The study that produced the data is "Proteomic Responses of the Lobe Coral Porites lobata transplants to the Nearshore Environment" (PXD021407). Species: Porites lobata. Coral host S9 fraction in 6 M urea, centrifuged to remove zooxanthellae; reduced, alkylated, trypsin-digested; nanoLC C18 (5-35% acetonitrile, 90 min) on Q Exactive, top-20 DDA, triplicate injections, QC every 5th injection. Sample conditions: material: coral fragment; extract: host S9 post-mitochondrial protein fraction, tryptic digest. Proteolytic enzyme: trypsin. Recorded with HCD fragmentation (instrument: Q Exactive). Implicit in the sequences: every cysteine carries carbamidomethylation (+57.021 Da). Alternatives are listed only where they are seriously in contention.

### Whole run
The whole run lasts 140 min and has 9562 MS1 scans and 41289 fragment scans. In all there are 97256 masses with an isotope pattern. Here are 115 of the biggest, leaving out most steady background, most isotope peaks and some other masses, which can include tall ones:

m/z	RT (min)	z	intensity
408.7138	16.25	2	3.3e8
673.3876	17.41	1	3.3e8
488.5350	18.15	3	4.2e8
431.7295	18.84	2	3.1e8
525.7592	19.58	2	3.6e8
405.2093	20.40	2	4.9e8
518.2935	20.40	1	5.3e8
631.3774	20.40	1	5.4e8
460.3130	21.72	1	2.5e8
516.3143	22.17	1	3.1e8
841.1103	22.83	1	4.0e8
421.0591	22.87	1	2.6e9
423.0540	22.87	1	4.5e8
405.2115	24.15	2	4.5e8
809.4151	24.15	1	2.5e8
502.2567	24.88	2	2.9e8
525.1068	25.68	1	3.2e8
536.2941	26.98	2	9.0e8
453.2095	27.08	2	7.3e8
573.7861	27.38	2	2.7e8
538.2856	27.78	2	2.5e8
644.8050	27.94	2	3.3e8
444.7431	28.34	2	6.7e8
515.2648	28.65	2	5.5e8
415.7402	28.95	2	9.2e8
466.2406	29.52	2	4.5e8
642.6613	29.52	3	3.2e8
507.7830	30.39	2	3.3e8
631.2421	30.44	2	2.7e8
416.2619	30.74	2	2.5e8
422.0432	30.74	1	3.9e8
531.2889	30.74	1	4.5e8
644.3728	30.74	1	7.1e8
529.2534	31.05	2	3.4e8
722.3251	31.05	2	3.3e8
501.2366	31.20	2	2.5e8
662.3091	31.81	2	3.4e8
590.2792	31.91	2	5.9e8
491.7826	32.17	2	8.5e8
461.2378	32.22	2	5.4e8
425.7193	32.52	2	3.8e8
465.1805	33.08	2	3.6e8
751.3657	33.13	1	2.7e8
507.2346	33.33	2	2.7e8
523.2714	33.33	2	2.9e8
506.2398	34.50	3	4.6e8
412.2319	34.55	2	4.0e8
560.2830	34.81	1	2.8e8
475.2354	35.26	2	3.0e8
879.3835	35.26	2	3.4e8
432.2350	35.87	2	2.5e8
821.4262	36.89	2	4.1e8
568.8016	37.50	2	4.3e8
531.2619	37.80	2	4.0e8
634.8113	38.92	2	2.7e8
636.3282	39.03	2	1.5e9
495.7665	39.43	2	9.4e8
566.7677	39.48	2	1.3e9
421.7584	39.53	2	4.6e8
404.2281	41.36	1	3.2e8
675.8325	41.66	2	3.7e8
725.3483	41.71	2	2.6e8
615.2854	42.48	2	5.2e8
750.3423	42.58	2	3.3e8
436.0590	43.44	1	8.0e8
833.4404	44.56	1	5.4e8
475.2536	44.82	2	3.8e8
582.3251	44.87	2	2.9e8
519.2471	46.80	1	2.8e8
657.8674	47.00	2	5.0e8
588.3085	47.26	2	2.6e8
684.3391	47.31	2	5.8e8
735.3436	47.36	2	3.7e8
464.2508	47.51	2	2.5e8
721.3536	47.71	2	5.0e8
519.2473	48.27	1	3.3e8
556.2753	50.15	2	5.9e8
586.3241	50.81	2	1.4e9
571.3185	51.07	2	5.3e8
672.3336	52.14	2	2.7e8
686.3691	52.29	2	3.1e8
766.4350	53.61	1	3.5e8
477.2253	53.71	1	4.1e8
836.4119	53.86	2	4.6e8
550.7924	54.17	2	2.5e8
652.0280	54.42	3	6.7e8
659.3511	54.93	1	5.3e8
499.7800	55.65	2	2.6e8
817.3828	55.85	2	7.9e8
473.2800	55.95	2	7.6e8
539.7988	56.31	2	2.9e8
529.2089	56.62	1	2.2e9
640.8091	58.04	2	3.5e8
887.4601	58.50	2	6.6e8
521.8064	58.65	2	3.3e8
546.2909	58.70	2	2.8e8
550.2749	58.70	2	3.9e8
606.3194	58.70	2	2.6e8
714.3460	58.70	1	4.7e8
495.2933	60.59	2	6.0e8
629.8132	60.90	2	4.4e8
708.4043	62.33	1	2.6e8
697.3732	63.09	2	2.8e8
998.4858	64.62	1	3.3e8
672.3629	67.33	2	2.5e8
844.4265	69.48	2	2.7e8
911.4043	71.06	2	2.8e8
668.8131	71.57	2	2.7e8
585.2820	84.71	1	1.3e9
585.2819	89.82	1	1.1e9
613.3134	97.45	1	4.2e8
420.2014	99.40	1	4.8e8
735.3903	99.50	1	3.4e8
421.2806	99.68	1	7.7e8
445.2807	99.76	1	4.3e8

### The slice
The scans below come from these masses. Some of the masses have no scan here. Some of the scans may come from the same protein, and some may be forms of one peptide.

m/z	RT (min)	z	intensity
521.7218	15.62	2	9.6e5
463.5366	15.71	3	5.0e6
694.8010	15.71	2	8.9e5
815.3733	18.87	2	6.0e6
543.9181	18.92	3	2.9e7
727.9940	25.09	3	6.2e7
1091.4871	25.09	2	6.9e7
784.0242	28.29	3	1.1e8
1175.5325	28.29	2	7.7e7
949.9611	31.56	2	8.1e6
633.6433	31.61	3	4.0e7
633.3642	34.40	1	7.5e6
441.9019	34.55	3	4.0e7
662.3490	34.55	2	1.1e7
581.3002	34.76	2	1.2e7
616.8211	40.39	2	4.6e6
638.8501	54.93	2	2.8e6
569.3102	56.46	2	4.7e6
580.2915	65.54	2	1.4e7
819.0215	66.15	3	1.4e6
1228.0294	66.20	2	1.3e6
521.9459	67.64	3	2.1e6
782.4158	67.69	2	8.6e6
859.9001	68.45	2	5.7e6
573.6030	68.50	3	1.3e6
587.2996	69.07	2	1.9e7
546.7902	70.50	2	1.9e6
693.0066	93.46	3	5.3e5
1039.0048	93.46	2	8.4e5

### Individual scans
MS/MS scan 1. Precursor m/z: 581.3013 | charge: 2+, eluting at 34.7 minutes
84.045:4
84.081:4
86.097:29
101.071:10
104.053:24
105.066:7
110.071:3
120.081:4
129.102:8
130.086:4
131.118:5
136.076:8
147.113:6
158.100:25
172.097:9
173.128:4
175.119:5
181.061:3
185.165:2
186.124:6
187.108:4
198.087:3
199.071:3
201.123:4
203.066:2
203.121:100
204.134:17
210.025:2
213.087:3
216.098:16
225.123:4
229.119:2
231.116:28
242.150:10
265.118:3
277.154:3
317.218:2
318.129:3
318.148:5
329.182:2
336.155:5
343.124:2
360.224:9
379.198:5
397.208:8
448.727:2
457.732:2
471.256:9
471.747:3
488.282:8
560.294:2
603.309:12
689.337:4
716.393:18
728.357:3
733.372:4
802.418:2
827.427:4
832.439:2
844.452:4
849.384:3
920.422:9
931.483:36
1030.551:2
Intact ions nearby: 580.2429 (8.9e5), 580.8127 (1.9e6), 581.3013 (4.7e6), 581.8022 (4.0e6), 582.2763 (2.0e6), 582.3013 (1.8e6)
Assigned peaks: 203.121 -> a2 | 931.483 -> y9 | 86.097 -> immonium L/I | 231.116 -> b2 | 104.053 -> immonium M | 716.393 -> y7 | 204.134 -> y2 | 216.098 -> int SQ | 603.309 -> y6 | 101.071 -> immonium Q | 242.150 -> int QL | 360.224 -> y4 | 471.256 -> y5-NH3 | 129.102 -> y1-H2O | 488.282 -> y5 | 147.113 -> y1 | 186.124 -> y2-H2O | 318.148 -> b3 | 130.086 -> y1-NH3 | 827.427 -> y8-NH3 | 84.045 -> immonium Q-NH3 | 84.081 -> immonium K-NH3 | 187.108 -> y2-NH3 | 844.452 -> y8 | 201.123 -> int LD-CO | 198.087 -> int SQ-H2O | 329.182 -> int SQL | 229.119 -> int LD | 1030.551 -> y10 | 457.732 -> y9-NH3++
Assignment: MVSQLDQGVGK (confidence 99%)

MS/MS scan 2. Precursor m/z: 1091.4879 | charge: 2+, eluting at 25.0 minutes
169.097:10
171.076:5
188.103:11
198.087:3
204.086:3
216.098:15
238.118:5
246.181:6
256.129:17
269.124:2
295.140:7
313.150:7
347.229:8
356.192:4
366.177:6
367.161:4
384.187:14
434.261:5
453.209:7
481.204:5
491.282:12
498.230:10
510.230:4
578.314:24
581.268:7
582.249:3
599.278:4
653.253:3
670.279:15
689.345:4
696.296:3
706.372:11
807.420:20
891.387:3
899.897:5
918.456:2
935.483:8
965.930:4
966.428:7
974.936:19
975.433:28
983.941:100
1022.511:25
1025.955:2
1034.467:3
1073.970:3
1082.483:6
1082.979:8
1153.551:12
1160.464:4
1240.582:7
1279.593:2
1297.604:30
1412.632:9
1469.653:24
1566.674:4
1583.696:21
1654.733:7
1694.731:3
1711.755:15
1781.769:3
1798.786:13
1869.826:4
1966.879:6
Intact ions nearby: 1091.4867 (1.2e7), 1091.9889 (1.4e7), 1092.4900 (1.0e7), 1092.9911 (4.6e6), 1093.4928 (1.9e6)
Assigned peaks: 983.941 -> y21++ | 1297.604 -> y13 | 975.433 -> y21-NH3++ | 1022.511 -> y10 | 578.314 -> y6 | 1469.653 -> y15 | 1583.696 -> y16 | 807.420 -> y8 | 974.936 -> y21-H2O++ | 256.129 -> int PAS | 1711.755 -> y18 | 216.098 -> b2 | 384.187 -> b4 | 1798.786 -> y19 | 491.282 -> y5 | 1153.551 -> y11 | 706.372 -> y7 | 188.103 -> a2 | 169.097 -> int PA | 498.230 -> int PASGAN | 1412.632 -> y14 | 347.229 -> y3 | 1082.979 -> parent-NH3++ | 935.483 -> y9 | 453.209 -> b5-H2O | 1654.733 -> y17 | 1240.582 -> y12 | 581.268 -> b7-H2O | 295.140 -> b3-H2O | 313.150 -> b3 | 1966.879 -> y21 | 366.177 -> b4-H2O | 246.181 -> y2 | 1082.483 -> parent-H2O++ | 238.118 -> int PAS-H2O | 434.261 -> y4 | 899.897 -> y19++ | 356.192 -> a4 | 599.278 -> b7 | 367.161 -> b4-NH3 | 1566.674 -> y16-NH3 | 1869.826 -> y20 | 689.345 -> y7-NH3 | 510.230 -> b6-H2O | 1160.464 -> b13 | 1034.467 -> y22++ | 891.387 -> y19-NH3++ | 1781.769 -> y19-NH3 | 582.249 -> b7-NH3 | 198.087 -> b2-H2O | 696.296 -> b8-NH3 | 1694.731 -> y18-NH3 | 918.456 -> y9-NH3 | 1279.593 -> y13-H2O | 1025.955 -> y22-NH3++
Assignment: NTPASGANGDGSMSQTQSGSTVK (confidence 99%)

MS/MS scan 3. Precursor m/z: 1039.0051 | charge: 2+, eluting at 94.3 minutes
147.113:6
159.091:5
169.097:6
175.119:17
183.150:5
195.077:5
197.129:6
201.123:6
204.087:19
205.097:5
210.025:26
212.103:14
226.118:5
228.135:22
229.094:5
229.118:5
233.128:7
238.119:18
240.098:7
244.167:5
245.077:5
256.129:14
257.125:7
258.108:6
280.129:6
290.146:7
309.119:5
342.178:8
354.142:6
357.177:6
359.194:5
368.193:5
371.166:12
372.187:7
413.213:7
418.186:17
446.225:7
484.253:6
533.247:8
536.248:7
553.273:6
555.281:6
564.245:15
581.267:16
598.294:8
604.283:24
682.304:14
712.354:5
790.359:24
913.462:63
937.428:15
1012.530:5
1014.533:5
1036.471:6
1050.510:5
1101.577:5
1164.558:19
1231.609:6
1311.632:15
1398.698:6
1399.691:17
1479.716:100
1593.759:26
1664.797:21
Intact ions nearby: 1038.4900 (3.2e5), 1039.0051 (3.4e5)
Assigned peaks: 1479.716 -> y12 | 1593.759 -> y13 | 790.359 -> y6 | 604.283 -> y5 | 228.135 -> b2 | 1664.797 -> y14 | 1164.558 -> y9 | 175.119 -> y1 | 581.267 -> b6-NH3 | 937.428 -> y7 | 1311.632 -> y10 | 212.103 -> int NP | 371.166 -> int NNAA | 533.247 -> y4 | 598.294 -> b6 | 342.178 -> b3 | 290.146 -> y2 | 257.125 -> int NAA | 413.213 -> b4 | 484.253 -> b5 | 169.097 -> int PA | 159.091 -> immonium W | 229.094 -> int NN | 1050.510 -> y8
Assignment: LNNAANPAFNLFWAGWDR (confidence 99%)

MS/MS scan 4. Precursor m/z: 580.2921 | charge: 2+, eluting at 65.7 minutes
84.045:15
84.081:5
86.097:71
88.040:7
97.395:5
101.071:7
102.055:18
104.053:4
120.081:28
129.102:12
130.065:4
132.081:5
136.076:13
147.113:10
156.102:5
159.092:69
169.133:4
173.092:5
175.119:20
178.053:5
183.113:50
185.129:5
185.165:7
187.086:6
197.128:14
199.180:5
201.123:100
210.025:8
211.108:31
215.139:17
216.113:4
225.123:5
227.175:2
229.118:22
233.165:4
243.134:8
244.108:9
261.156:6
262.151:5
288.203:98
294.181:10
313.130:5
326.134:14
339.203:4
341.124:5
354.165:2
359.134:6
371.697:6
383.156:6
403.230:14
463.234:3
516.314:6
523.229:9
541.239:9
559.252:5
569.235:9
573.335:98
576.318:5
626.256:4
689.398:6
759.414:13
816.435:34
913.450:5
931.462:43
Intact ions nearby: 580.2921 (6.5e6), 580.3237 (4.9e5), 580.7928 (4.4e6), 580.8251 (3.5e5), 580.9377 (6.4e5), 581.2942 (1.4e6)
Assigned peaks: 201.123 -> a2 | 573.335 -> y5 | 288.203 -> y2 | 86.097 -> immonium L/I | 159.092 -> immonium W | 931.462 -> y8 | 816.435 -> y7 | 211.108 -> b2-H2O | 229.118 -> b2 | 175.119 -> y1 | 102.055 -> a1 | 84.045 -> immonium E-H2O | 403.230 -> y3 | 326.134 -> b3-H2O | 759.414 -> y6 | 569.235 -> b5-H2O | 244.108 -> int GW | 88.040 -> immonium D | 371.697 -> y6-NH3++ | 383.156 -> b4-H2O | 359.134 -> int DGW | 516.314 -> y4 | 913.450 -> y8-H2O | 626.256 -> b6-H2O | 216.113 -> int GW-CO
Assignment: EVDGWGLDLR (confidence 99%)

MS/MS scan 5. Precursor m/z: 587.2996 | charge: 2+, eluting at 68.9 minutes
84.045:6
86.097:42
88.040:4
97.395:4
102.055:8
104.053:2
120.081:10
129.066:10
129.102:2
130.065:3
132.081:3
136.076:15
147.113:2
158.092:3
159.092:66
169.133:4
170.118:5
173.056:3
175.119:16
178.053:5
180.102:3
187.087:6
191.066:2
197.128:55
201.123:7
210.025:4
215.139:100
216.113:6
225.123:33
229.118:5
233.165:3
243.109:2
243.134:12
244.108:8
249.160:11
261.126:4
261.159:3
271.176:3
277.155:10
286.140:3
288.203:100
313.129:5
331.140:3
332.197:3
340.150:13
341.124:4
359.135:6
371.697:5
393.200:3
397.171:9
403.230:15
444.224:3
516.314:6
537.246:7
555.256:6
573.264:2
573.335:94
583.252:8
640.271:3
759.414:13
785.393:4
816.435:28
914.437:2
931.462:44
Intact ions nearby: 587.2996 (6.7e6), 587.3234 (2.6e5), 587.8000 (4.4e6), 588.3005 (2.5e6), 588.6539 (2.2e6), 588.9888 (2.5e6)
Compared with scan 4, the neutral mass is about 14.02 Da heavier. The peaks in common include scan 4's y1, y2, y3, y4, y5, y6, y7 and y8. Shifted by that mass: scan 4's b2 to 243.134.
Assigned peaks: 215.139 -> a2 | 288.203 -> y2 | 573.335 -> y5 | 159.092 -> immonium W | 931.462 -> y8 | 86.097 -> immonium L/I | 225.123 -> b2-H2O | 816.435 -> y7 | 175.119 -> y1 | 403.230 -> y3 | 340.150 -> b3-H2O | 759.414 -> y6 | 243.134 -> b2 | 397.171 -> b4-H2O | 244.108 -> int GW | 583.252 -> b5-H2O | 201.123 -> int LD-CO | 216.113 -> int GW-CO | 359.135 -> int DGW | 516.314 -> y4 | 371.697 -> y6-NH3++ | 229.118 -> int LD | 88.040 -> immonium D | 286.140 -> int GLD | 640.271 -> b6-H2O | 271.176 -> y2-NH3 | 173.056 -> int DG | 158.092 -> y1-NH3 | 914.437 -> y8-NH3
Assignment: E[Methyl]VDGWGLDLR (confidence 90%)

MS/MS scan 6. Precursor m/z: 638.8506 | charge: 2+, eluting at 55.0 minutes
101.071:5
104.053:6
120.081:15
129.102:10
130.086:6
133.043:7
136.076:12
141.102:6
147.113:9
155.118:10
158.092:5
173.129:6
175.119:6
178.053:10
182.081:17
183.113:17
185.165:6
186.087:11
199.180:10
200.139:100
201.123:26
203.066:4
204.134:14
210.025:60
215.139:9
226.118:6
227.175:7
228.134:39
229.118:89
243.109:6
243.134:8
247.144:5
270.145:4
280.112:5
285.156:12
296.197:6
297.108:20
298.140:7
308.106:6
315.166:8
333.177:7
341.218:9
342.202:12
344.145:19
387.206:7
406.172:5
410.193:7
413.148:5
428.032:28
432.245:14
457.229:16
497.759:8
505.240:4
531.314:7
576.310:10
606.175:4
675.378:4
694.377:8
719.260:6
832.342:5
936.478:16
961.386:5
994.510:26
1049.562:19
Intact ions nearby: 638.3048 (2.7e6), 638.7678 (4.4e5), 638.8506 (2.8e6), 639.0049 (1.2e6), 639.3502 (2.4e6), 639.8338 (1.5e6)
Assigned peaks: 200.139 -> a2 | 228.134 -> b2 | 1049.562 -> y9 | 936.478 -> y8 | 204.134 -> y2 | 432.245 -> y4 | 136.076 -> immonium Y | 129.102 -> y1-H2O | 147.113 -> y1 | 341.218 -> b3 | 315.166 -> y3-H2O | 694.377 -> y6 | 333.177 -> y3 | 531.314 -> y5 | 130.086 -> y1-NH3 | 406.172 -> int NQY | 101.071 -> immonium Q | 505.240 -> int NQYV
Assignment: NILNQYVVEGK (confidence 99%)

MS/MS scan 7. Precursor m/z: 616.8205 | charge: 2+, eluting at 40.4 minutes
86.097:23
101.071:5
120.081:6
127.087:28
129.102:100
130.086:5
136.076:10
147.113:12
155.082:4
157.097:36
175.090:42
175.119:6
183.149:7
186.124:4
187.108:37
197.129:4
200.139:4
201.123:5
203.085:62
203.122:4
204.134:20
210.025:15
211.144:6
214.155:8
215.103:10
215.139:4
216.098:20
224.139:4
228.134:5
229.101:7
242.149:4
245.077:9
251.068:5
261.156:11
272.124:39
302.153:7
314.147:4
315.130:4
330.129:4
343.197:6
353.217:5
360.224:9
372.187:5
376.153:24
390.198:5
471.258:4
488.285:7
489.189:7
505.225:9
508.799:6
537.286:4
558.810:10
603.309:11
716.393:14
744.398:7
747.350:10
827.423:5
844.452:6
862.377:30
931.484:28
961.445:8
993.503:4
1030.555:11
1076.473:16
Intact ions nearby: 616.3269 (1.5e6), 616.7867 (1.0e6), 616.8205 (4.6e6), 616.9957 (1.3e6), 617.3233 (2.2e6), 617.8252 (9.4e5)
Against scan 1, the neutral mass is about 71.04 Da heavier. Recurring here: scan 1's y2, y4, y5, y6, y7, y8, y9 and y10. Moved by the same mass: that scan's b2 to 302.153 (b3 here).
Assigned peaks: 129.102 -> y1-H2O | 203.085 -> b2 | 175.090 -> a2 | 187.108 -> y2-NH3 | 931.484 -> y9 | 86.097 -> immonium L/I | 204.134 -> y2 | 716.393 -> y7 | 147.113 -> y1 | 603.309 -> y6 | 1030.555 -> y10 | 360.224 -> y4 | 488.285 -> y5 | 302.153 -> b3 | 844.452 -> y8 | 343.197 -> y4-NH3 | 827.423 -> y8-NH3 | 130.086 -> y1-NH3 | 101.071 -> immonium Q | 186.124 -> y2-H2O | 471.258 -> y5-NH3
Assignment: AMVSQLDQGVGK (confidence 99%)

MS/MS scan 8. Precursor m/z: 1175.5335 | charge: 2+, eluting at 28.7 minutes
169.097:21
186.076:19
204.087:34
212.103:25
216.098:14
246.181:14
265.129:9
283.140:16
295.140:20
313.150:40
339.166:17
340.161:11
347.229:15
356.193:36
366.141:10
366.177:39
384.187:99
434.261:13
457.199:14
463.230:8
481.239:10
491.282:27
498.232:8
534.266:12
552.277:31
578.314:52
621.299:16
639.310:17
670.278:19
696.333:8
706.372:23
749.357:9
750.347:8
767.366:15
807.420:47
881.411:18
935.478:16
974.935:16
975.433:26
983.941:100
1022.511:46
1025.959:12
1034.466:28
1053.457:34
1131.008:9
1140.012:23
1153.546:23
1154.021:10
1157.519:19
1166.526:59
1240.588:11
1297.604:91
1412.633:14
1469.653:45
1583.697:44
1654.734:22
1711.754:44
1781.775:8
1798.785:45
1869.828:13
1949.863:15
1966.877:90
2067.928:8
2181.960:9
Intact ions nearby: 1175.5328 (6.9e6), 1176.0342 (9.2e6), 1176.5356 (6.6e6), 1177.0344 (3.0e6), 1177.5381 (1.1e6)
Relative to scan 2, this peptide measures about 168.09 Da heavier. Shared peaks include that scan's y16, y17, y18, y19, y20, y21, y21++ and y22++. Shifted by that mass: that scan's b2 to 384.187 (b4 here), b3 to 481.239 (b5 here), b4 to 552.277 (b6 here), b7 to 767.366 (b9 here).
Assigned peaks: 983.941 -> y21++ | 384.187 -> b4 | 1297.604 -> y13 | 1966.877 -> y21 | 1166.526 -> parent-H2O++ | 578.314 -> y6 | 807.420 -> y8 | 1022.511 -> y10 | 1469.653 -> y15 | 1798.785 -> y19 | 1583.697 -> y16 | 1711.754 -> y18 | 313.150 -> int PNT | 366.177 -> b4-H2O | 356.193 -> a4 | 1053.457 -> b12 | 552.277 -> b6 | 1034.466 -> y22++ | 491.282 -> y5 | 975.433 -> y21-NH3++ | 212.103 -> int PN | 1153.546 -> y11 | 706.372 -> y7 | 1140.012 -> y24++ | 1654.734 -> y17 | 169.097 -> b2 | 295.140 -> int PNT-H2O | 881.411 -> b10 | 639.310 -> b7 | 935.478 -> y9 | 621.299 -> b7-H2O | 974.935 -> y21-H2O++ | 283.140 -> b3 | 347.229 -> y3 | 1949.863 -> y21-NH3 | 767.366 -> b9 | 216.098 -> int NT | 246.181 -> y2 | 1412.633 -> y14 | 1869.828 -> y20 | 434.261 -> y4 | 1025.959 -> y22-NH3++ | 534.266 -> b6-H2O | 1240.588 -> y12 | 481.239 -> b5 | 1131.008 -> y24-H2O++ | 2181.960 -> y23 | 265.129 -> b3-H2O | 749.357 -> b9-H2O | 696.333 -> b8 | 498.232 -> int PASGAN | 750.347 -> b9-NH3 | 2067.928 -> y22 | 463.230 -> b5-H2O
Assignment: APNTPASGANGDGSMSQTQSGSTVK (confidence 99%)

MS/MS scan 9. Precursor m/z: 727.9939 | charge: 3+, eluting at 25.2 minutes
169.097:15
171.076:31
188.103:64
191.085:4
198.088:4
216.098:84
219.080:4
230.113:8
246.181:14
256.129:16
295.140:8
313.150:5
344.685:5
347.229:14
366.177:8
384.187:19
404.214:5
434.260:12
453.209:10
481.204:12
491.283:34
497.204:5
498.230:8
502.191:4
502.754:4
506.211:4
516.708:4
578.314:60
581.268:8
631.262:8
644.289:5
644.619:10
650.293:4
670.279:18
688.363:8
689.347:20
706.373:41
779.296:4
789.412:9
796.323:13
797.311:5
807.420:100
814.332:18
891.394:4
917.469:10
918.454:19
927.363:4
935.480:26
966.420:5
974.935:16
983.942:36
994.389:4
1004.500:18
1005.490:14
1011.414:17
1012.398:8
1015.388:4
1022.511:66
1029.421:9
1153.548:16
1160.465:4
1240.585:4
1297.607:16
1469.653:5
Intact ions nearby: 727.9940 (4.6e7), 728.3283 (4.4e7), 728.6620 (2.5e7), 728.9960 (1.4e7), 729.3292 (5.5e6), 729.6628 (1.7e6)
The same neutral mass as scan 2, at another charge and at about the same time. Recurring here: that scan's y8, y9, y10, y11, y12, y13, y15 and y21++.
Assigned peaks: 807.420 -> y8 | 216.098 -> b2 | 1022.511 -> y10 | 188.103 -> a2 | 578.314 -> y6 | 706.373 -> y7 | 983.942 -> y21++ | 491.283 -> y5 | 935.480 -> y9 | 689.347 -> y7-NH3 | 918.454 -> y9-NH3 | 384.187 -> b4 | 1004.500 -> y10-H2O | 1011.414 -> b12-H2O | 256.129 -> int PAS | 1153.548 -> y11 | 974.935 -> y21-H2O++ | 1297.607 -> y13 | 169.097 -> int PA | 1005.490 -> y10-NH3 | 347.229 -> y3 | 246.181 -> y2 | 434.260 -> y4 | 917.469 -> y9-H2O | 453.209 -> b5-H2O | 1029.421 -> b12 | 789.412 -> y8-H2O | 581.268 -> b7-H2O | 230.113 -> int QT | 1012.398 -> b12-NH3 | 366.177 -> b4-H2O | 688.363 -> y7-H2O | 295.140 -> b3-H2O | 498.230 -> int PASGAN | 404.214 -> y8++ | 344.685 -> y7-H2O++ | 313.150 -> b3 | 1469.653 -> y15 | 502.754 -> y10-H2O++ | 1160.465 -> b13 | 1240.585 -> y12 | 198.088 -> b2-H2O | 191.085 -> int SM-CO | 219.080 -> int SM
Assignment: NTPASGANGDGSMSQTQSGSTVK (confidence 99%)

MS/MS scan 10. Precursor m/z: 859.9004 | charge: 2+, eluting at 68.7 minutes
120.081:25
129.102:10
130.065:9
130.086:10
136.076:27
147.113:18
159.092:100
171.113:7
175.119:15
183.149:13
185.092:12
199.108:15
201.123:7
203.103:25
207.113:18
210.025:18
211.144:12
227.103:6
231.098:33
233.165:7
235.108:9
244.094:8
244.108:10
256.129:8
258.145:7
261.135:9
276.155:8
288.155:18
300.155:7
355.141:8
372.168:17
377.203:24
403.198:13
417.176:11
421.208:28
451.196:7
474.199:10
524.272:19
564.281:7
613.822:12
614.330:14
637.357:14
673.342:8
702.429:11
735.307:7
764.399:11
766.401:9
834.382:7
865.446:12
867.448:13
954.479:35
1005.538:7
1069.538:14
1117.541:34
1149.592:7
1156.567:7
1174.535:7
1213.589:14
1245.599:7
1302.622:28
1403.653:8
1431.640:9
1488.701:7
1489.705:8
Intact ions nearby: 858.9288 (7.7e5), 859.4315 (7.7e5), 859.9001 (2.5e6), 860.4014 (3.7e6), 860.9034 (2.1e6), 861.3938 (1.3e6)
Assigned peaks: 159.092 -> immonium W | 954.479 -> y8 | 1117.541 -> y9 | 231.098 -> b2 | 1302.622 -> y11 | 136.076 -> immonium Y | 120.081 -> immonium F | 203.103 -> a2 | 377.203 -> y3 | 524.272 -> y4 | 147.113 -> y1 | 372.168 -> int WGQ | 637.357 -> y5 | 867.448 -> y7 | 417.176 -> b3 | 129.102 -> y1-H2O | 130.086 -> y1-NH3 | 244.108 -> int WG | 474.199 -> b4 | 766.401 -> y6 | 1489.705 -> y12 13C | 276.155 -> y2 | 258.145 -> y2-H2O | 1245.599 -> y10 | 1488.701 -> y12
Assignment: TEWGQYSTELFTEK (confidence 99%)

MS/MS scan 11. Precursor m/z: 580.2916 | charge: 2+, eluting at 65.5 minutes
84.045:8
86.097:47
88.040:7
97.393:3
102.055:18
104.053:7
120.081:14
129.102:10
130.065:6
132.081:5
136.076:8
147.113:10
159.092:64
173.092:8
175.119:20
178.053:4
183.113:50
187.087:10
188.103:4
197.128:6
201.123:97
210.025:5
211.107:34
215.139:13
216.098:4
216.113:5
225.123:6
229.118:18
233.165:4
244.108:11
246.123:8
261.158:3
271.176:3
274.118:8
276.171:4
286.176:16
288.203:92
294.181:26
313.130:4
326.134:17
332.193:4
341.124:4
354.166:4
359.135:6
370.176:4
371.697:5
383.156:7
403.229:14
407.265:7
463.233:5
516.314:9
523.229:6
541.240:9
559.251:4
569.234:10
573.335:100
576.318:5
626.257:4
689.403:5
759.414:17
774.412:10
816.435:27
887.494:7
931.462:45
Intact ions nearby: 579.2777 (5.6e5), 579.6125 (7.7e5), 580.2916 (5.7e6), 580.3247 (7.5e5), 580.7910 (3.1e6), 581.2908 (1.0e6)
Same precursor as scan 4 and at about the same time. Shared peaks include scan 4's y1, y2, y3, y4, y5, y6, y7 and y8.
Assigned peaks: 573.335 -> y5 | 201.123 -> a2 | 288.203 -> y2 | 159.092 -> immonium W | 86.097 -> immonium L/I | 931.462 -> y8 | 211.107 -> b2-H2O | 816.435 -> y7 | 175.119 -> y1 | 102.055 -> a1 | 229.118 -> b2 | 326.134 -> b3-H2O | 759.414 -> y6 | 403.229 -> y3 | 244.108 -> int GW | 569.234 -> b5-H2O | 516.314 -> y4 | 84.045 -> immonium E-H2O | 383.156 -> b4-H2O | 88.040 -> immonium D | 359.135 -> int DGW | 371.697 -> y6-NH3++ | 216.113 -> int GW-CO | 626.257 -> b6-H2O | 271.176 -> y2-NH3
Assignment: EVDGWGLDLR (confidence 99%)

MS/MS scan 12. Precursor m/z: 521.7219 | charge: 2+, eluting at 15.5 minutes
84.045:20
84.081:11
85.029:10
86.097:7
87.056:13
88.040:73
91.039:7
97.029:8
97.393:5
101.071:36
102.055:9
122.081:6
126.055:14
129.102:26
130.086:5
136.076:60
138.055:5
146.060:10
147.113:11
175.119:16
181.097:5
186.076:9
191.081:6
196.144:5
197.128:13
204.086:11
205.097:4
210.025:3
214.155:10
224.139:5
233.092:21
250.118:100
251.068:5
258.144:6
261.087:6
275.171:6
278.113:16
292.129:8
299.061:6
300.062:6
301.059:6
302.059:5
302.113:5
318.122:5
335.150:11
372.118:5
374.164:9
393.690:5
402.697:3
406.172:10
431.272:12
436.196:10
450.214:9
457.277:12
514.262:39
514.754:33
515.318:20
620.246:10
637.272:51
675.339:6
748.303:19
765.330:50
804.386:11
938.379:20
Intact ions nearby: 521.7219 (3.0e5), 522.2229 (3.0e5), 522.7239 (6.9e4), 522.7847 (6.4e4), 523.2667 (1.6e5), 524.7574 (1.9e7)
Assigned peaks: 250.118 -> a2 | 136.076 -> immonium Y | 637.272 -> y5 | 765.330 -> y6 | 101.071 -> immonium Q | 84.045 -> immonium Q-NH3 | 748.303 -> y6-NH3 | 175.119 -> y1 | 278.113 -> b2 | 87.056 -> a1 | 335.150 -> y2 | 406.172 -> b3 | 436.196 -> y3 | 620.246 -> y5-NH3 | 374.164 -> y6-H2O++ | 261.087 -> b2-NH3 | 318.122 -> y2-NH3
Assignment: NYQNSTCR (confidence 98%)

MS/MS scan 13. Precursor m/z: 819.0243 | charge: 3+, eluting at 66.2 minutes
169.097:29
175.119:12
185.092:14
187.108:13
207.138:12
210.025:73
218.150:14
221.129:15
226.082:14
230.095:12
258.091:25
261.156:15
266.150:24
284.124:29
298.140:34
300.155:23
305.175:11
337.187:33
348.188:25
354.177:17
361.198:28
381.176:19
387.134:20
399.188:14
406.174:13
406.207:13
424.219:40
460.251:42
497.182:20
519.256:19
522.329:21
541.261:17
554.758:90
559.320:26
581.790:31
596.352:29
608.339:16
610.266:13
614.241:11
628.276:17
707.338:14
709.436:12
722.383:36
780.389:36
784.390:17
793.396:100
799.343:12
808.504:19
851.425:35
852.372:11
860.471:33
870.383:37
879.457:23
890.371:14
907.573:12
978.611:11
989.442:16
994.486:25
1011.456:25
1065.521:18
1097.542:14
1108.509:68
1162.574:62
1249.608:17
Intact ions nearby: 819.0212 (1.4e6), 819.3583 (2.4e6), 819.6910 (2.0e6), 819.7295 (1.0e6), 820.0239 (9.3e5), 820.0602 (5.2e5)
Assigned peaks: 554.758 -> y9++ | 1108.509 -> y9 | 460.251 -> y4 | 722.383 -> y6 | 851.425 -> y7 | 559.320 -> y5 | 1011.456 -> y8 | 387.134 -> int PCE | 497.182 -> b5-H2O | 628.276 -> b6 | 989.442 -> b9 | 218.150 -> y2 | 890.371 -> b8 | 610.266 -> b6-H2O
Assignment: EAGPCLFDVENDPCEYVNQAK (confidence 99%)

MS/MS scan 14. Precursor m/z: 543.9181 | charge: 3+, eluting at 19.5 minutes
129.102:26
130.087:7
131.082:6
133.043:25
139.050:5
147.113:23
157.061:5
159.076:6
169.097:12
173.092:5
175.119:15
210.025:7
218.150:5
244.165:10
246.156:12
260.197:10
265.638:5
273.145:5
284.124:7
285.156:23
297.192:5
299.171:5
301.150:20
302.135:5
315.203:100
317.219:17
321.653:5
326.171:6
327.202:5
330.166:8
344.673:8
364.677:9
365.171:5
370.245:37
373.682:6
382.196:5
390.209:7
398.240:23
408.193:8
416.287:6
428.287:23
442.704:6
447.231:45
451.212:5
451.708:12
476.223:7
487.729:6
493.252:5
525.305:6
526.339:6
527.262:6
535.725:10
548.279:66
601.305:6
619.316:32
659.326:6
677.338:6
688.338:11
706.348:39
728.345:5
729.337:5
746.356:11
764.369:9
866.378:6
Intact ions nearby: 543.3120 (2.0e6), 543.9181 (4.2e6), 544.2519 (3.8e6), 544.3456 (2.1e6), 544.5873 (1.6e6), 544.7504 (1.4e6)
Assigned peaks: 548.279 -> y5 | 447.231 -> y4 | 706.348 -> y7 | 619.316 -> y6 | 133.043 -> immonium C(cam) | 175.119 -> y1 | 746.356 -> b8-H2O | 688.338 -> y7-H2O | 764.369 -> b8 | 330.166 -> b7-H2O++ | 344.673 -> y7-H2O++ | 476.223 -> b5-NH3 | 390.209 -> y3 | 373.682 -> b8-H2O++ | 601.305 -> y6-H2O | 659.326 -> b7-H2O | 677.338 -> b7 | 866.378 -> y8 | 265.638 -> y5-H2O++ | 493.252 -> b5
Assignment: QLHGGPSSCSATGTNR (confidence 99%)

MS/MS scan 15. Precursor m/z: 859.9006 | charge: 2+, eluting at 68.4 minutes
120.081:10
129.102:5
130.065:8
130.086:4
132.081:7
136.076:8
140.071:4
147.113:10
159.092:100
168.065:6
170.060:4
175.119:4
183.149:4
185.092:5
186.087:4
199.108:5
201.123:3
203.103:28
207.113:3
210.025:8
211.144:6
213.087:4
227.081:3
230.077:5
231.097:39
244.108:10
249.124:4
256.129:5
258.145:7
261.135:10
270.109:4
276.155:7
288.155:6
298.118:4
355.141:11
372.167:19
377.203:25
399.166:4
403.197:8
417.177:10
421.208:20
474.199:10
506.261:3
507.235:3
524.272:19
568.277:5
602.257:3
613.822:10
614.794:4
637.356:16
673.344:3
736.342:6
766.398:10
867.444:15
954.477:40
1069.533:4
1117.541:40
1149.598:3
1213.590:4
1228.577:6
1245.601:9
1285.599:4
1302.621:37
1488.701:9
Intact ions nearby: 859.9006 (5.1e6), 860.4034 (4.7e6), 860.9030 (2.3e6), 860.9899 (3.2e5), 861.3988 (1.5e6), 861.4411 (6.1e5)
Same precursor as scan 10 and at about the same time. Shared peaks include that scan's y5, y6, y7, y8, y9, y10, y11 and y12.
Assigned peaks: 159.092 -> immonium W | 954.477 -> y8 | 1117.541 -> y9 | 231.097 -> b2 | 1302.621 -> y11 | 203.103 -> a2 | 377.203 -> y3 | 372.167 -> int WGQ | 524.272 -> y4 | 637.356 -> y5 | 867.444 -> y7 | 474.199 -> b4 | 244.108 -> int WG | 147.113 -> y1 | 120.081 -> immonium F | 417.177 -> b3 | 766.398 -> y6 | 1488.701 -> y12 | 1245.601 -> y10 | 136.076 -> immonium Y | 276.155 -> y2 | 258.145 -> y2-H2O | 1228.577 -> y10-NH3 | 736.342 -> y12-NH3++ | 129.102 -> y1-H2O | 249.124 -> int FT | 213.087 -> b2-H2O | 186.087 -> int GQ | 1285.599 -> y11-NH3 | 614.794 -> y10-NH3++ | 130.086 -> y1-NH3 | 399.166 -> b3-H2O | 602.257 -> b5 | 506.261 -> y4-H2O
Assignment: TEWGQYSTELFTEK (confidence 99%)

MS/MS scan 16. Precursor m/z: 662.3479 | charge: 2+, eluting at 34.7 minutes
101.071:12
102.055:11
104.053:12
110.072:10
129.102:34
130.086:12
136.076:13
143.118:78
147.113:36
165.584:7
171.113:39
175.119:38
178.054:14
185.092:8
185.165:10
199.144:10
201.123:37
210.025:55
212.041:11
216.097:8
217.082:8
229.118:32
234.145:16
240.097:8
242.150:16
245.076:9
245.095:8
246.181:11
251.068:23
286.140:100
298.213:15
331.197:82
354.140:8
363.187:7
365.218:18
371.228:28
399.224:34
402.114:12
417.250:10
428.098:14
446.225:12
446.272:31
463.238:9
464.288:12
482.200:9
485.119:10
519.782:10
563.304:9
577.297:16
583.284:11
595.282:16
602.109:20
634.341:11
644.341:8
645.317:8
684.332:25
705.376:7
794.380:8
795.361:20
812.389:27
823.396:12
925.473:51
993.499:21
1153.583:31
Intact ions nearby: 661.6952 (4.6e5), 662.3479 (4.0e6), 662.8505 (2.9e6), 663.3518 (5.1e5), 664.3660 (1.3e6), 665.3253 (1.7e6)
Assigned peaks: 286.140 -> b3 | 331.197 -> y3 | 143.118 -> a2 | 925.473 -> y8 | 171.113 -> b2 | 201.123 -> int DI-CO | 147.113 -> y1 | 129.102 -> y1-H2O | 399.224 -> b4 | 229.118 -> int DI | 1153.583 -> y10 | 371.228 -> a4 | 812.389 -> y7 | 684.332 -> y6 | 993.499 -> b9 | 795.361 -> y7-NH3 | 242.150 -> int IQ | 234.145 -> y2 | 577.297 -> y10++ | 130.086 -> y1-NH3 | 101.071 -> immonium Q | 446.225 -> y4 | 583.284 -> y5 | 519.782 -> y9++ | 110.072 -> immonium H | 482.200 -> int QTHD | 463.238 -> y8++ | 354.140 -> int THD | 185.092 -> int PS | 794.380 -> y7-H2O
Assignment: AVDIIQTHDPSK (confidence 99%)

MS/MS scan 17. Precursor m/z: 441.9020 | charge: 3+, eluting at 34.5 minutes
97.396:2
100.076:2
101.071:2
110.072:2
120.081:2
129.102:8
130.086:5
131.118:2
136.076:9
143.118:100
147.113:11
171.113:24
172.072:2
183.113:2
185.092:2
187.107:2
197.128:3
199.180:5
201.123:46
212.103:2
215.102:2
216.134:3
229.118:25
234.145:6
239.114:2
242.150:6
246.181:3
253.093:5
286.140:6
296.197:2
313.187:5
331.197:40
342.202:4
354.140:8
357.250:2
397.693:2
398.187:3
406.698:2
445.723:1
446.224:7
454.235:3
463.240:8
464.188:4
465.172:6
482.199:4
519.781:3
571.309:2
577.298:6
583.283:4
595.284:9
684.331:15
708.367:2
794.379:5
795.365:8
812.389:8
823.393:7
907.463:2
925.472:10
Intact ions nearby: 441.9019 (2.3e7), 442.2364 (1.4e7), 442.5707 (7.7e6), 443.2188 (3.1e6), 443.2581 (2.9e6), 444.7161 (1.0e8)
Same neutral mass as scan 16, in a different charge state and at about the same time. Recurring here: scan 16's y4, y5, y6, y7, y8, y8++, y9++ and y10++.
Assigned peaks: 143.118 -> a2 | 201.123 -> int DI-CO | 331.197 -> y3 | 229.118 -> int DI | 171.113 -> b2 | 684.331 -> y6 | 147.113 -> y1 | 925.472 -> y8 | 463.240 -> y8++ | 129.102 -> y1-H2O | 812.389 -> y7 | 795.365 -> y7-NH3 | 354.140 -> int THD | 446.224 -> y4 | 577.298 -> y10++ | 234.145 -> y2 | 286.140 -> b3 | 242.150 -> int IQ | 130.086 -> y1-NH3 | 313.187 -> y3-H2O | 794.379 -> y7-H2O | 253.093 -> int HD | 342.202 -> int DII | 482.199 -> int QTHD | 583.283 -> y5 | 454.235 -> y8-H2O++ | 519.781 -> y9++ | 398.187 -> y7-NH3++ | 216.134 -> y2-H2O | 397.693 -> y7-H2O++ | 185.092 -> int PS | 215.102 -> y4-NH3++ | 406.698 -> y7++ | 101.071 -> immonium Q | 110.072 -> immonium H | 239.114 -> int TH | 907.463 -> y8-H2O
Assignment: AVDIIQTHDPSK (confidence 99%)

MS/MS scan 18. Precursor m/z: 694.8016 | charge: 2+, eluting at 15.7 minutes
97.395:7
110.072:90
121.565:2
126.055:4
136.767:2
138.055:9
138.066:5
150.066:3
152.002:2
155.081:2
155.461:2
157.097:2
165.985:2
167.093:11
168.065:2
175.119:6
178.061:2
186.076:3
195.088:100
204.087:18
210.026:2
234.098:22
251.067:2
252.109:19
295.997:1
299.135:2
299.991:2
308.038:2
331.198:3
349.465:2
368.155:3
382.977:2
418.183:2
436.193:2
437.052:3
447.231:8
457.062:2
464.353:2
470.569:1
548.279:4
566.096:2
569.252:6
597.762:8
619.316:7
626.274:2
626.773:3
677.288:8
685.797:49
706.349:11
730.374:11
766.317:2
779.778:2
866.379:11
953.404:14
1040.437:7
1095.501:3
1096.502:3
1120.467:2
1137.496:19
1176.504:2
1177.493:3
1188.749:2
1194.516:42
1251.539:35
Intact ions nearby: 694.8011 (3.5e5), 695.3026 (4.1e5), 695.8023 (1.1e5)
Compared with scan 14, this peptide measures about 241.14 Da lighter. Shared peaks include scan 14's y1, y4, y5, y6, y7 and y8. Moved by the same mass: that scan's b5 to 252.109 (b3 here), b7 to 436.193 (b5 here).
Assigned peaks: 195.088 -> b2 | 110.072 -> immonium H | 685.797 -> parent-H2O++ | 1194.516 -> y12 | 1251.539 -> y13 | 234.098 -> b3-H2O | 252.109 -> b3 | 1137.496 -> y11 | 953.404 -> y9 | 866.379 -> y8 | 167.093 -> a2 | 706.349 -> y7 | 447.231 -> y4 | 597.762 -> y12++ | 619.316 -> y6 | 1040.437 -> y10 | 569.252 -> y11++ | 175.119 -> y1 | 548.279 -> y5 | 1177.493 -> y12-NH3 | 155.081 -> int GP | 436.193 -> b5 | 626.274 -> y13++ | 1176.504 -> y12-H2O | 418.183 -> b5-H2O | 1120.467 -> y11-NH3 | 299.135 -> int GGPS
Assignment: HGGPSSCSATGTNR (confidence 99%)

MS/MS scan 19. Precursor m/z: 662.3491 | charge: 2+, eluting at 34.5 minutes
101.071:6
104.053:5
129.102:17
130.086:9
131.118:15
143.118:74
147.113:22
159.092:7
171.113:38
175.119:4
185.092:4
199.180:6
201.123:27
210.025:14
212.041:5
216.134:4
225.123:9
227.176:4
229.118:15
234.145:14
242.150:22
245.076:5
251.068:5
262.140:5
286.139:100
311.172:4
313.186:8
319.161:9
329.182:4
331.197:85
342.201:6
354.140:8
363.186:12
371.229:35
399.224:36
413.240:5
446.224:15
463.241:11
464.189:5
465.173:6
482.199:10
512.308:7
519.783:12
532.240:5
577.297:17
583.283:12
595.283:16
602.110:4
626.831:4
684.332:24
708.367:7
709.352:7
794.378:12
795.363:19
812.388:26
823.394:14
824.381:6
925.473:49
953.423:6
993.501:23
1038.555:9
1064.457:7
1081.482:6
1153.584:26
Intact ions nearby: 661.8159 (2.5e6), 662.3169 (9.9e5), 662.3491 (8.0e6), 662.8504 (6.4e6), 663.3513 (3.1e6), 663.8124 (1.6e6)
The same neutral mass as scan 17, in a different charge state and at about the same time. Shared peaks include scan 17's y4, y5, y6, y7, y8, y8++, y9++ and y10++.
Assigned peaks: 286.139 -> b3 | 331.197 -> y3 | 143.118 -> a2 | 925.473 -> y8 | 171.113 -> b2 | 399.224 -> b4 | 371.229 -> a4 | 201.123 -> int DI-CO | 812.388 -> y7 | 1153.584 -> y10 | 684.332 -> y6 | 993.501 -> b9 | 147.113 -> y1 | 242.150 -> int IQ | 795.363 -> y7-NH3 | 577.297 -> y10++ | 129.102 -> y1-H2O | 446.224 -> y4 | 229.118 -> int DI | 234.145 -> y2 | 583.283 -> y5 | 794.378 -> y7-H2O | 519.783 -> y9++ | 463.241 -> y8++ | 482.199 -> int QTHD | 1038.555 -> y9 | 130.086 -> y1-NH3 | 313.186 -> y3-H2O | 354.140 -> int THD | 512.308 -> b5 | 342.201 -> int DII | 199.180 -> int II-CO | 101.071 -> immonium Q | 185.092 -> int PS | 626.831 -> y11++ | 227.176 -> int II | 216.134 -> y2-H2O
Assignment: AVDIIQTHDPSK (confidence 99%)

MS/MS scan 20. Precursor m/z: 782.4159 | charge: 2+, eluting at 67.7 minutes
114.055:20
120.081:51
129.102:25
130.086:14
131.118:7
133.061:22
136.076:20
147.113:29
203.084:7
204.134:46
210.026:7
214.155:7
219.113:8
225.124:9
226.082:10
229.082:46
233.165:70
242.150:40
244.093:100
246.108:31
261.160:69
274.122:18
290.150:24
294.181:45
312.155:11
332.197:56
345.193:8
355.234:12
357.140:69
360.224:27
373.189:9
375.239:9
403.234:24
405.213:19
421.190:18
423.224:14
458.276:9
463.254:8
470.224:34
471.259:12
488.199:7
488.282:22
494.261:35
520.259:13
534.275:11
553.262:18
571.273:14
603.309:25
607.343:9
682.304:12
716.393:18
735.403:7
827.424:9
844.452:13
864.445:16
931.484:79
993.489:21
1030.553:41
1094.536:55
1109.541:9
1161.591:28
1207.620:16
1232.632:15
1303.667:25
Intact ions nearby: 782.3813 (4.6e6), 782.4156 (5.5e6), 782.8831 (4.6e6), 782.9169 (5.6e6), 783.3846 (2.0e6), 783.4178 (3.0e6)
Relative to scan 7, this peptide measures about 331.19 Da heavier. The peaks in common include scan 7's y2, y4, y5, y6, y7, y8, y9 and y10. Shifted by that mass: that scan's b2 to 534.275 (b5 here).
Assigned peaks: 244.093 -> int DQ | 931.484 -> y9 | 233.165 -> a2 | 261.160 -> b2 | 332.197 -> b3 | 120.081 -> immonium F | 204.134 -> y2 | 1030.553 -> y10 | 242.150 -> int QL | 147.113 -> y1 | 1161.591 -> y11 | 360.224 -> y4 | 129.102 -> y1-H2O | 603.309 -> y6 | 1303.667 -> y13 | 290.150 -> int FAA | 403.234 -> b4 | 488.282 -> y5 | 421.190 -> int FAAM | 274.122 -> int AAM | 716.393 -> y7 | 1232.632 -> y12 | 130.086 -> y1-NH3 | 844.452 -> y8 | 471.259 -> y5-NH3 | 534.275 -> b5 | 375.239 -> a4 | 827.424 -> y8-NH3 | 373.189 -> int AAMV | 219.113 -> int FA | 214.155 -> int QL-CO | 203.084 -> int AM
Assignment: IFAAMVSQLDQGVGK (confidence 99%)

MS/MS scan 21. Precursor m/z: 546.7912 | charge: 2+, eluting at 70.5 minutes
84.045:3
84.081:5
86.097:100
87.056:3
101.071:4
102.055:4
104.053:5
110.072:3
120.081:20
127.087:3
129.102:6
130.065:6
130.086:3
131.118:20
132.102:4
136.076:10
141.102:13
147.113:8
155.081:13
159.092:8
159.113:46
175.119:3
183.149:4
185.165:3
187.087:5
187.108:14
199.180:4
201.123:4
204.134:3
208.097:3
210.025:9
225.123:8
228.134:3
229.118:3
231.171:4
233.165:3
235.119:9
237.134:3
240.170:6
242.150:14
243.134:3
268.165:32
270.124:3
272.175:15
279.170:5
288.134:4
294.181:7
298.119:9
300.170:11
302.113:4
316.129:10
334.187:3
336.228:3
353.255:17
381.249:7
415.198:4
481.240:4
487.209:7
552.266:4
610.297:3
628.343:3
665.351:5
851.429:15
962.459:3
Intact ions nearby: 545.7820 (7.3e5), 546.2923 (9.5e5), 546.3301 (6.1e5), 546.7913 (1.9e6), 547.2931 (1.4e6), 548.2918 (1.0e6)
Assigned peaks: 86.097 -> immonium L/I | 120.081 -> immonium F | 851.429 -> y6 | 242.150 -> b2 | 147.113 -> y1 | 225.123 -> b2-NH3 | 159.092 -> immonium W | 294.181 -> y2 | 129.102 -> y1-H2O | 665.351 -> y5 | 84.081 -> immonium K-NH3 | 552.266 -> y4 | 481.240 -> y7-H2O++ | 101.071 -> immonium Q | 102.055 -> immonium E | 84.045 -> immonium E-H2O | 962.459 -> y7-NH3 | 130.086 -> y1-NH3
Assignment: LQWLEEFK (confidence 99%)

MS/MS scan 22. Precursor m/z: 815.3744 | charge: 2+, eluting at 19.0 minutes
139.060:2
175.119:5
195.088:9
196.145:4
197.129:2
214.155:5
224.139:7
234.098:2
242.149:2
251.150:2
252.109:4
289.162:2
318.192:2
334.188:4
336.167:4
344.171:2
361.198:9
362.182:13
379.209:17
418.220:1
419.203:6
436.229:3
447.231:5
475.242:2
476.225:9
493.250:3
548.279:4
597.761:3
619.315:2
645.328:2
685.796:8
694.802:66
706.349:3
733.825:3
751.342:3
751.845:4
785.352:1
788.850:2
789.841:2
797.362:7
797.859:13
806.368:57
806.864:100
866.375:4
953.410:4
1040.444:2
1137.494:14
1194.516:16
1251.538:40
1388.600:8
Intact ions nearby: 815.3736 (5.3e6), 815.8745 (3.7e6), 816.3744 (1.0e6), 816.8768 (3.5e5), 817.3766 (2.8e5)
The same neutral mass as scan 14, at another charge. Shared peaks include that scan's b5, y1, y4, y5, y6, y7 and y8.
Assigned peaks: 806.864 -> parent-NH3++ | 694.802 -> y14++ | 806.368 -> parent-H2O++ | 1251.538 -> y13 | 379.209 -> b3 | 1194.516 -> y12 | 1137.494 -> y11 | 362.182 -> b3-NH3 | 195.088 -> int HG | 476.225 -> b5-NH3 | 361.198 -> b3-H2O | 1388.600 -> y14 | 685.796 -> y14-H2O++ | 224.139 -> b2-H2O | 419.203 -> b4-NH3 | 175.119 -> y1 | 214.155 -> a2 | 447.231 -> y4 | 548.279 -> y5 | 953.410 -> y9 | 866.375 -> y8 | 751.845 -> y15++ 13C | 252.109 -> int HGG | 493.250 -> b5 | 706.349 -> y7 | 751.342 -> y15++ | 436.229 -> b4 | 597.761 -> y12++ | 289.162 -> y2 | 619.315 -> y6 | 251.150 -> int LH | 1040.444 -> y10 | 475.242 -> b5-H2O | 242.149 -> b2 | 418.220 -> b4-H2O
Assignment: QLHGGPSSCSATGTNR (confidence 99%)

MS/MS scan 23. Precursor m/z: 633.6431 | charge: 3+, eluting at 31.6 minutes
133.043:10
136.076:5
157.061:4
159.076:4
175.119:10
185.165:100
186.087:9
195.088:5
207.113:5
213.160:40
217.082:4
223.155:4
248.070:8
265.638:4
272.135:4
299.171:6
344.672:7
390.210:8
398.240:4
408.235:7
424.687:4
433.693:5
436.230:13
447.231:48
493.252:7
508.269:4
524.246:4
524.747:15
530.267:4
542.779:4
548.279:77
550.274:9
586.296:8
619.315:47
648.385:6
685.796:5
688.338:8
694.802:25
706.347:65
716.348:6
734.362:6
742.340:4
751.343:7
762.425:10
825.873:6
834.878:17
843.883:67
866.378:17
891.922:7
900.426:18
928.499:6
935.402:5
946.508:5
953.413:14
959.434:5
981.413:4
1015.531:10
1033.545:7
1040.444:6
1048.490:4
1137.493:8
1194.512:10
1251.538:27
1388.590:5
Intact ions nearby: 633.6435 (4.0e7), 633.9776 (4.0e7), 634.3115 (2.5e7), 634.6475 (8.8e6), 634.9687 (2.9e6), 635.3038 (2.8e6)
Relative to scan 22, the neutral mass is about 269.17 Da heavier. The peaks in common include scan 22's y9, y10, y11, y12, y13, y14, y14++ and y15++. Moved by the same mass: scan 22's b3 to 648.385 (b6 here), b5 to 762.425 (b8 here).
Assigned peaks: 185.165 -> a2 | 548.279 -> y5 | 843.883 -> y17++ | 706.347 -> y7 | 447.231 -> y4 | 619.315 -> y6 | 213.160 -> b2 | 1251.538 -> y13 | 694.802 -> y14++ | 900.426 -> y18++ | 866.378 -> y8 | 834.878 -> y17-H2O++ | 953.413 -> y9 | 436.230 -> int GQLH | 133.043 -> immonium C(cam) | 762.425 -> b8 | 1194.512 -> y12 | 1015.531 -> b11-H2O | 175.119 -> y1 | 186.087 -> int GQ | 1137.493 -> y11 | 390.210 -> y3 | 248.070 -> int SC | 688.338 -> y7-H2O | 751.343 -> y15++ | 344.672 -> y7-H2O++ | 1033.545 -> b11 | 1040.444 -> y10 | 299.171 -> int LGQ | 648.385 -> b6 | 928.499 -> b10-H2O | 1388.590 -> y14 | 195.088 -> int HG | 433.693 -> y8++ | 685.796 -> y14-H2O++ | 946.508 -> b10 | 935.402 -> y9-H2O | 508.269 -> b11-H2O++ | 265.638 -> y5-H2O++ | 159.076 -> int SA | 742.340 -> y15-H2O++ | 398.240 -> b4 | 530.267 -> y5-H2O | 272.135 -> y2-NH3 | 424.687 -> y8-H2O++
Assignment: VLGQLHGGPSSCSATGTNR (confidence 99%)

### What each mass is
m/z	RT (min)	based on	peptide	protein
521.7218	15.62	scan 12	NYQNSTCR	Protease 1 (P15636) of Achromobacter lyticus, a contaminant
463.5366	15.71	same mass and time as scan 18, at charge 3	HGGPSSCSATGTNR	Protease 1 (P15636) of Achromobacter lyticus, a contaminant
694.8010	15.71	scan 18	HGGPSSCSATGTNR	Protease 1 (P15636) of Achromobacter lyticus, a contaminant
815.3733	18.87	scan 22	QLHGGPSSCSATGTNR	Protease 1 (P15636) of Achromobacter lyticus, a contaminant
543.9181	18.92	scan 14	QLHGGPSSCSATGTNR	Protease 1 (P15636) of Achromobacter lyticus, a contaminant
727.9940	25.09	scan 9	NTPASGANGDGSMSQTQSGSTVK	Protease 1 (P15636) of Achromobacter lyticus, a contaminant
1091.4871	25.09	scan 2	NTPASGANGDGSMSQTQSGSTVK	Protease 1 (P15636) of Achromobacter lyticus, a contaminant
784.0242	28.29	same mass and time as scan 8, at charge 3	APNTPASGANGDGSMSQTQSGSTVK	Protease 1 (P15636) of Achromobacter lyticus, a contaminant
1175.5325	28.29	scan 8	APNTPASGANGDGSMSQTQSGSTVK	Protease 1 (P15636) of Achromobacter lyticus, a contaminant
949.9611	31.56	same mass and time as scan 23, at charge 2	VLGQLHGGPSSCSATGTNR	Protease 1 (P15636) of Achromobacter lyticus, a contaminant
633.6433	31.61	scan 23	VLGQLHGGPSSCSATGTNR	Protease 1 (P15636) of Achromobacter lyticus, a contaminant
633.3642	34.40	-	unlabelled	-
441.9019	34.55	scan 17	AVDIIQTHDPSK	Sulfatase N-terminal domain-containing protein (A0ABN8PGX6)
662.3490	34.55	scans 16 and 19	AVDIIQTHDPSK	Sulfatase N-terminal domain-containing protein (A0ABN8PGX6)
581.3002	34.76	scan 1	MVSQLDQGVGK	Sulfatase N-terminal domain-containing protein (A0ABN8PGX6)
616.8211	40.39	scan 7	AMVSQLDQGVGK	Sulfatase N-terminal domain-containing protein (A0ABN8PGX6)
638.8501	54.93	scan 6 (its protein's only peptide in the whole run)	NILNQYVVEGK	Translocon-associated protein subunit beta (A0ABN8N286) (rests on one peptide)
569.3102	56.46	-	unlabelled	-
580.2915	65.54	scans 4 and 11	EVDGWGLDLR	Sulfatase N-terminal domain-containing protein (A0ABN8PGX6)
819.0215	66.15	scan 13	EAGPCLFDVENDPCEYVNQAK	a variant or close relative of Sulfatase N-terminal domain-containing protein (A0ABN8PGX6)
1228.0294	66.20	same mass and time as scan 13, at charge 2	EAGPCLFDVENDPCEYVNQAK	a variant or close relative of Sulfatase N-terminal domain-containing protein (A0ABN8PGX6)
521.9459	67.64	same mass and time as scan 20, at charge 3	IFAAMVSQLDQGVGK	Sulfatase N-terminal domain-containing protein (A0ABN8PGX6)
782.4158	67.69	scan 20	IFAAMVSQLDQGVGK	Sulfatase N-terminal domain-containing protein (A0ABN8PGX6)
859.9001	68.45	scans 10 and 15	TEWGQYSTELFTEK	Sulfatase N-terminal domain-containing protein (A0ABN8PGX6)
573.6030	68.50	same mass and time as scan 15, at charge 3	TEWGQYSTELFTEK	Sulfatase N-terminal domain-containing protein (A0ABN8PGX6)
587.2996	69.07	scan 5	E[Methyl]VDGWGLDLR	Sulfatase N-terminal domain-containing protein (A0ABN8PGX6)
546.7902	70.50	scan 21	LQWLEEFK	a variant or close relative of Sulfatase N-terminal domain-containing protein (A0ABN8PGX6)
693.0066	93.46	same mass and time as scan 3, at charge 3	LNNAANPAFNLFWAGWDR	Protease 1 (P15636) of Achromobacter lyticus, a contaminant
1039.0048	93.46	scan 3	LNNAANPAFNLFWAGWDR	Protease 1 (P15636) of Achromobacter lyticus, a contaminant

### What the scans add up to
- Scans 1, 4, 5, 7, 10, 11, 13, 15, 16, 17, 19, 20 and 21: 8 peptides of Sulfatase N-terminal domain-containing protein (PLOB_00043417, A0ABN8PGX6) or of its close relatives.
- Scans 2, 3, 8, 9, 12, 14, 18, 22 and 23: 7 peptides of Protease 1 (P15636, Achromobacter lyticus), a common contaminant. These scans cover residues 279-311, 324-341 and 410-428 of its 653 residues.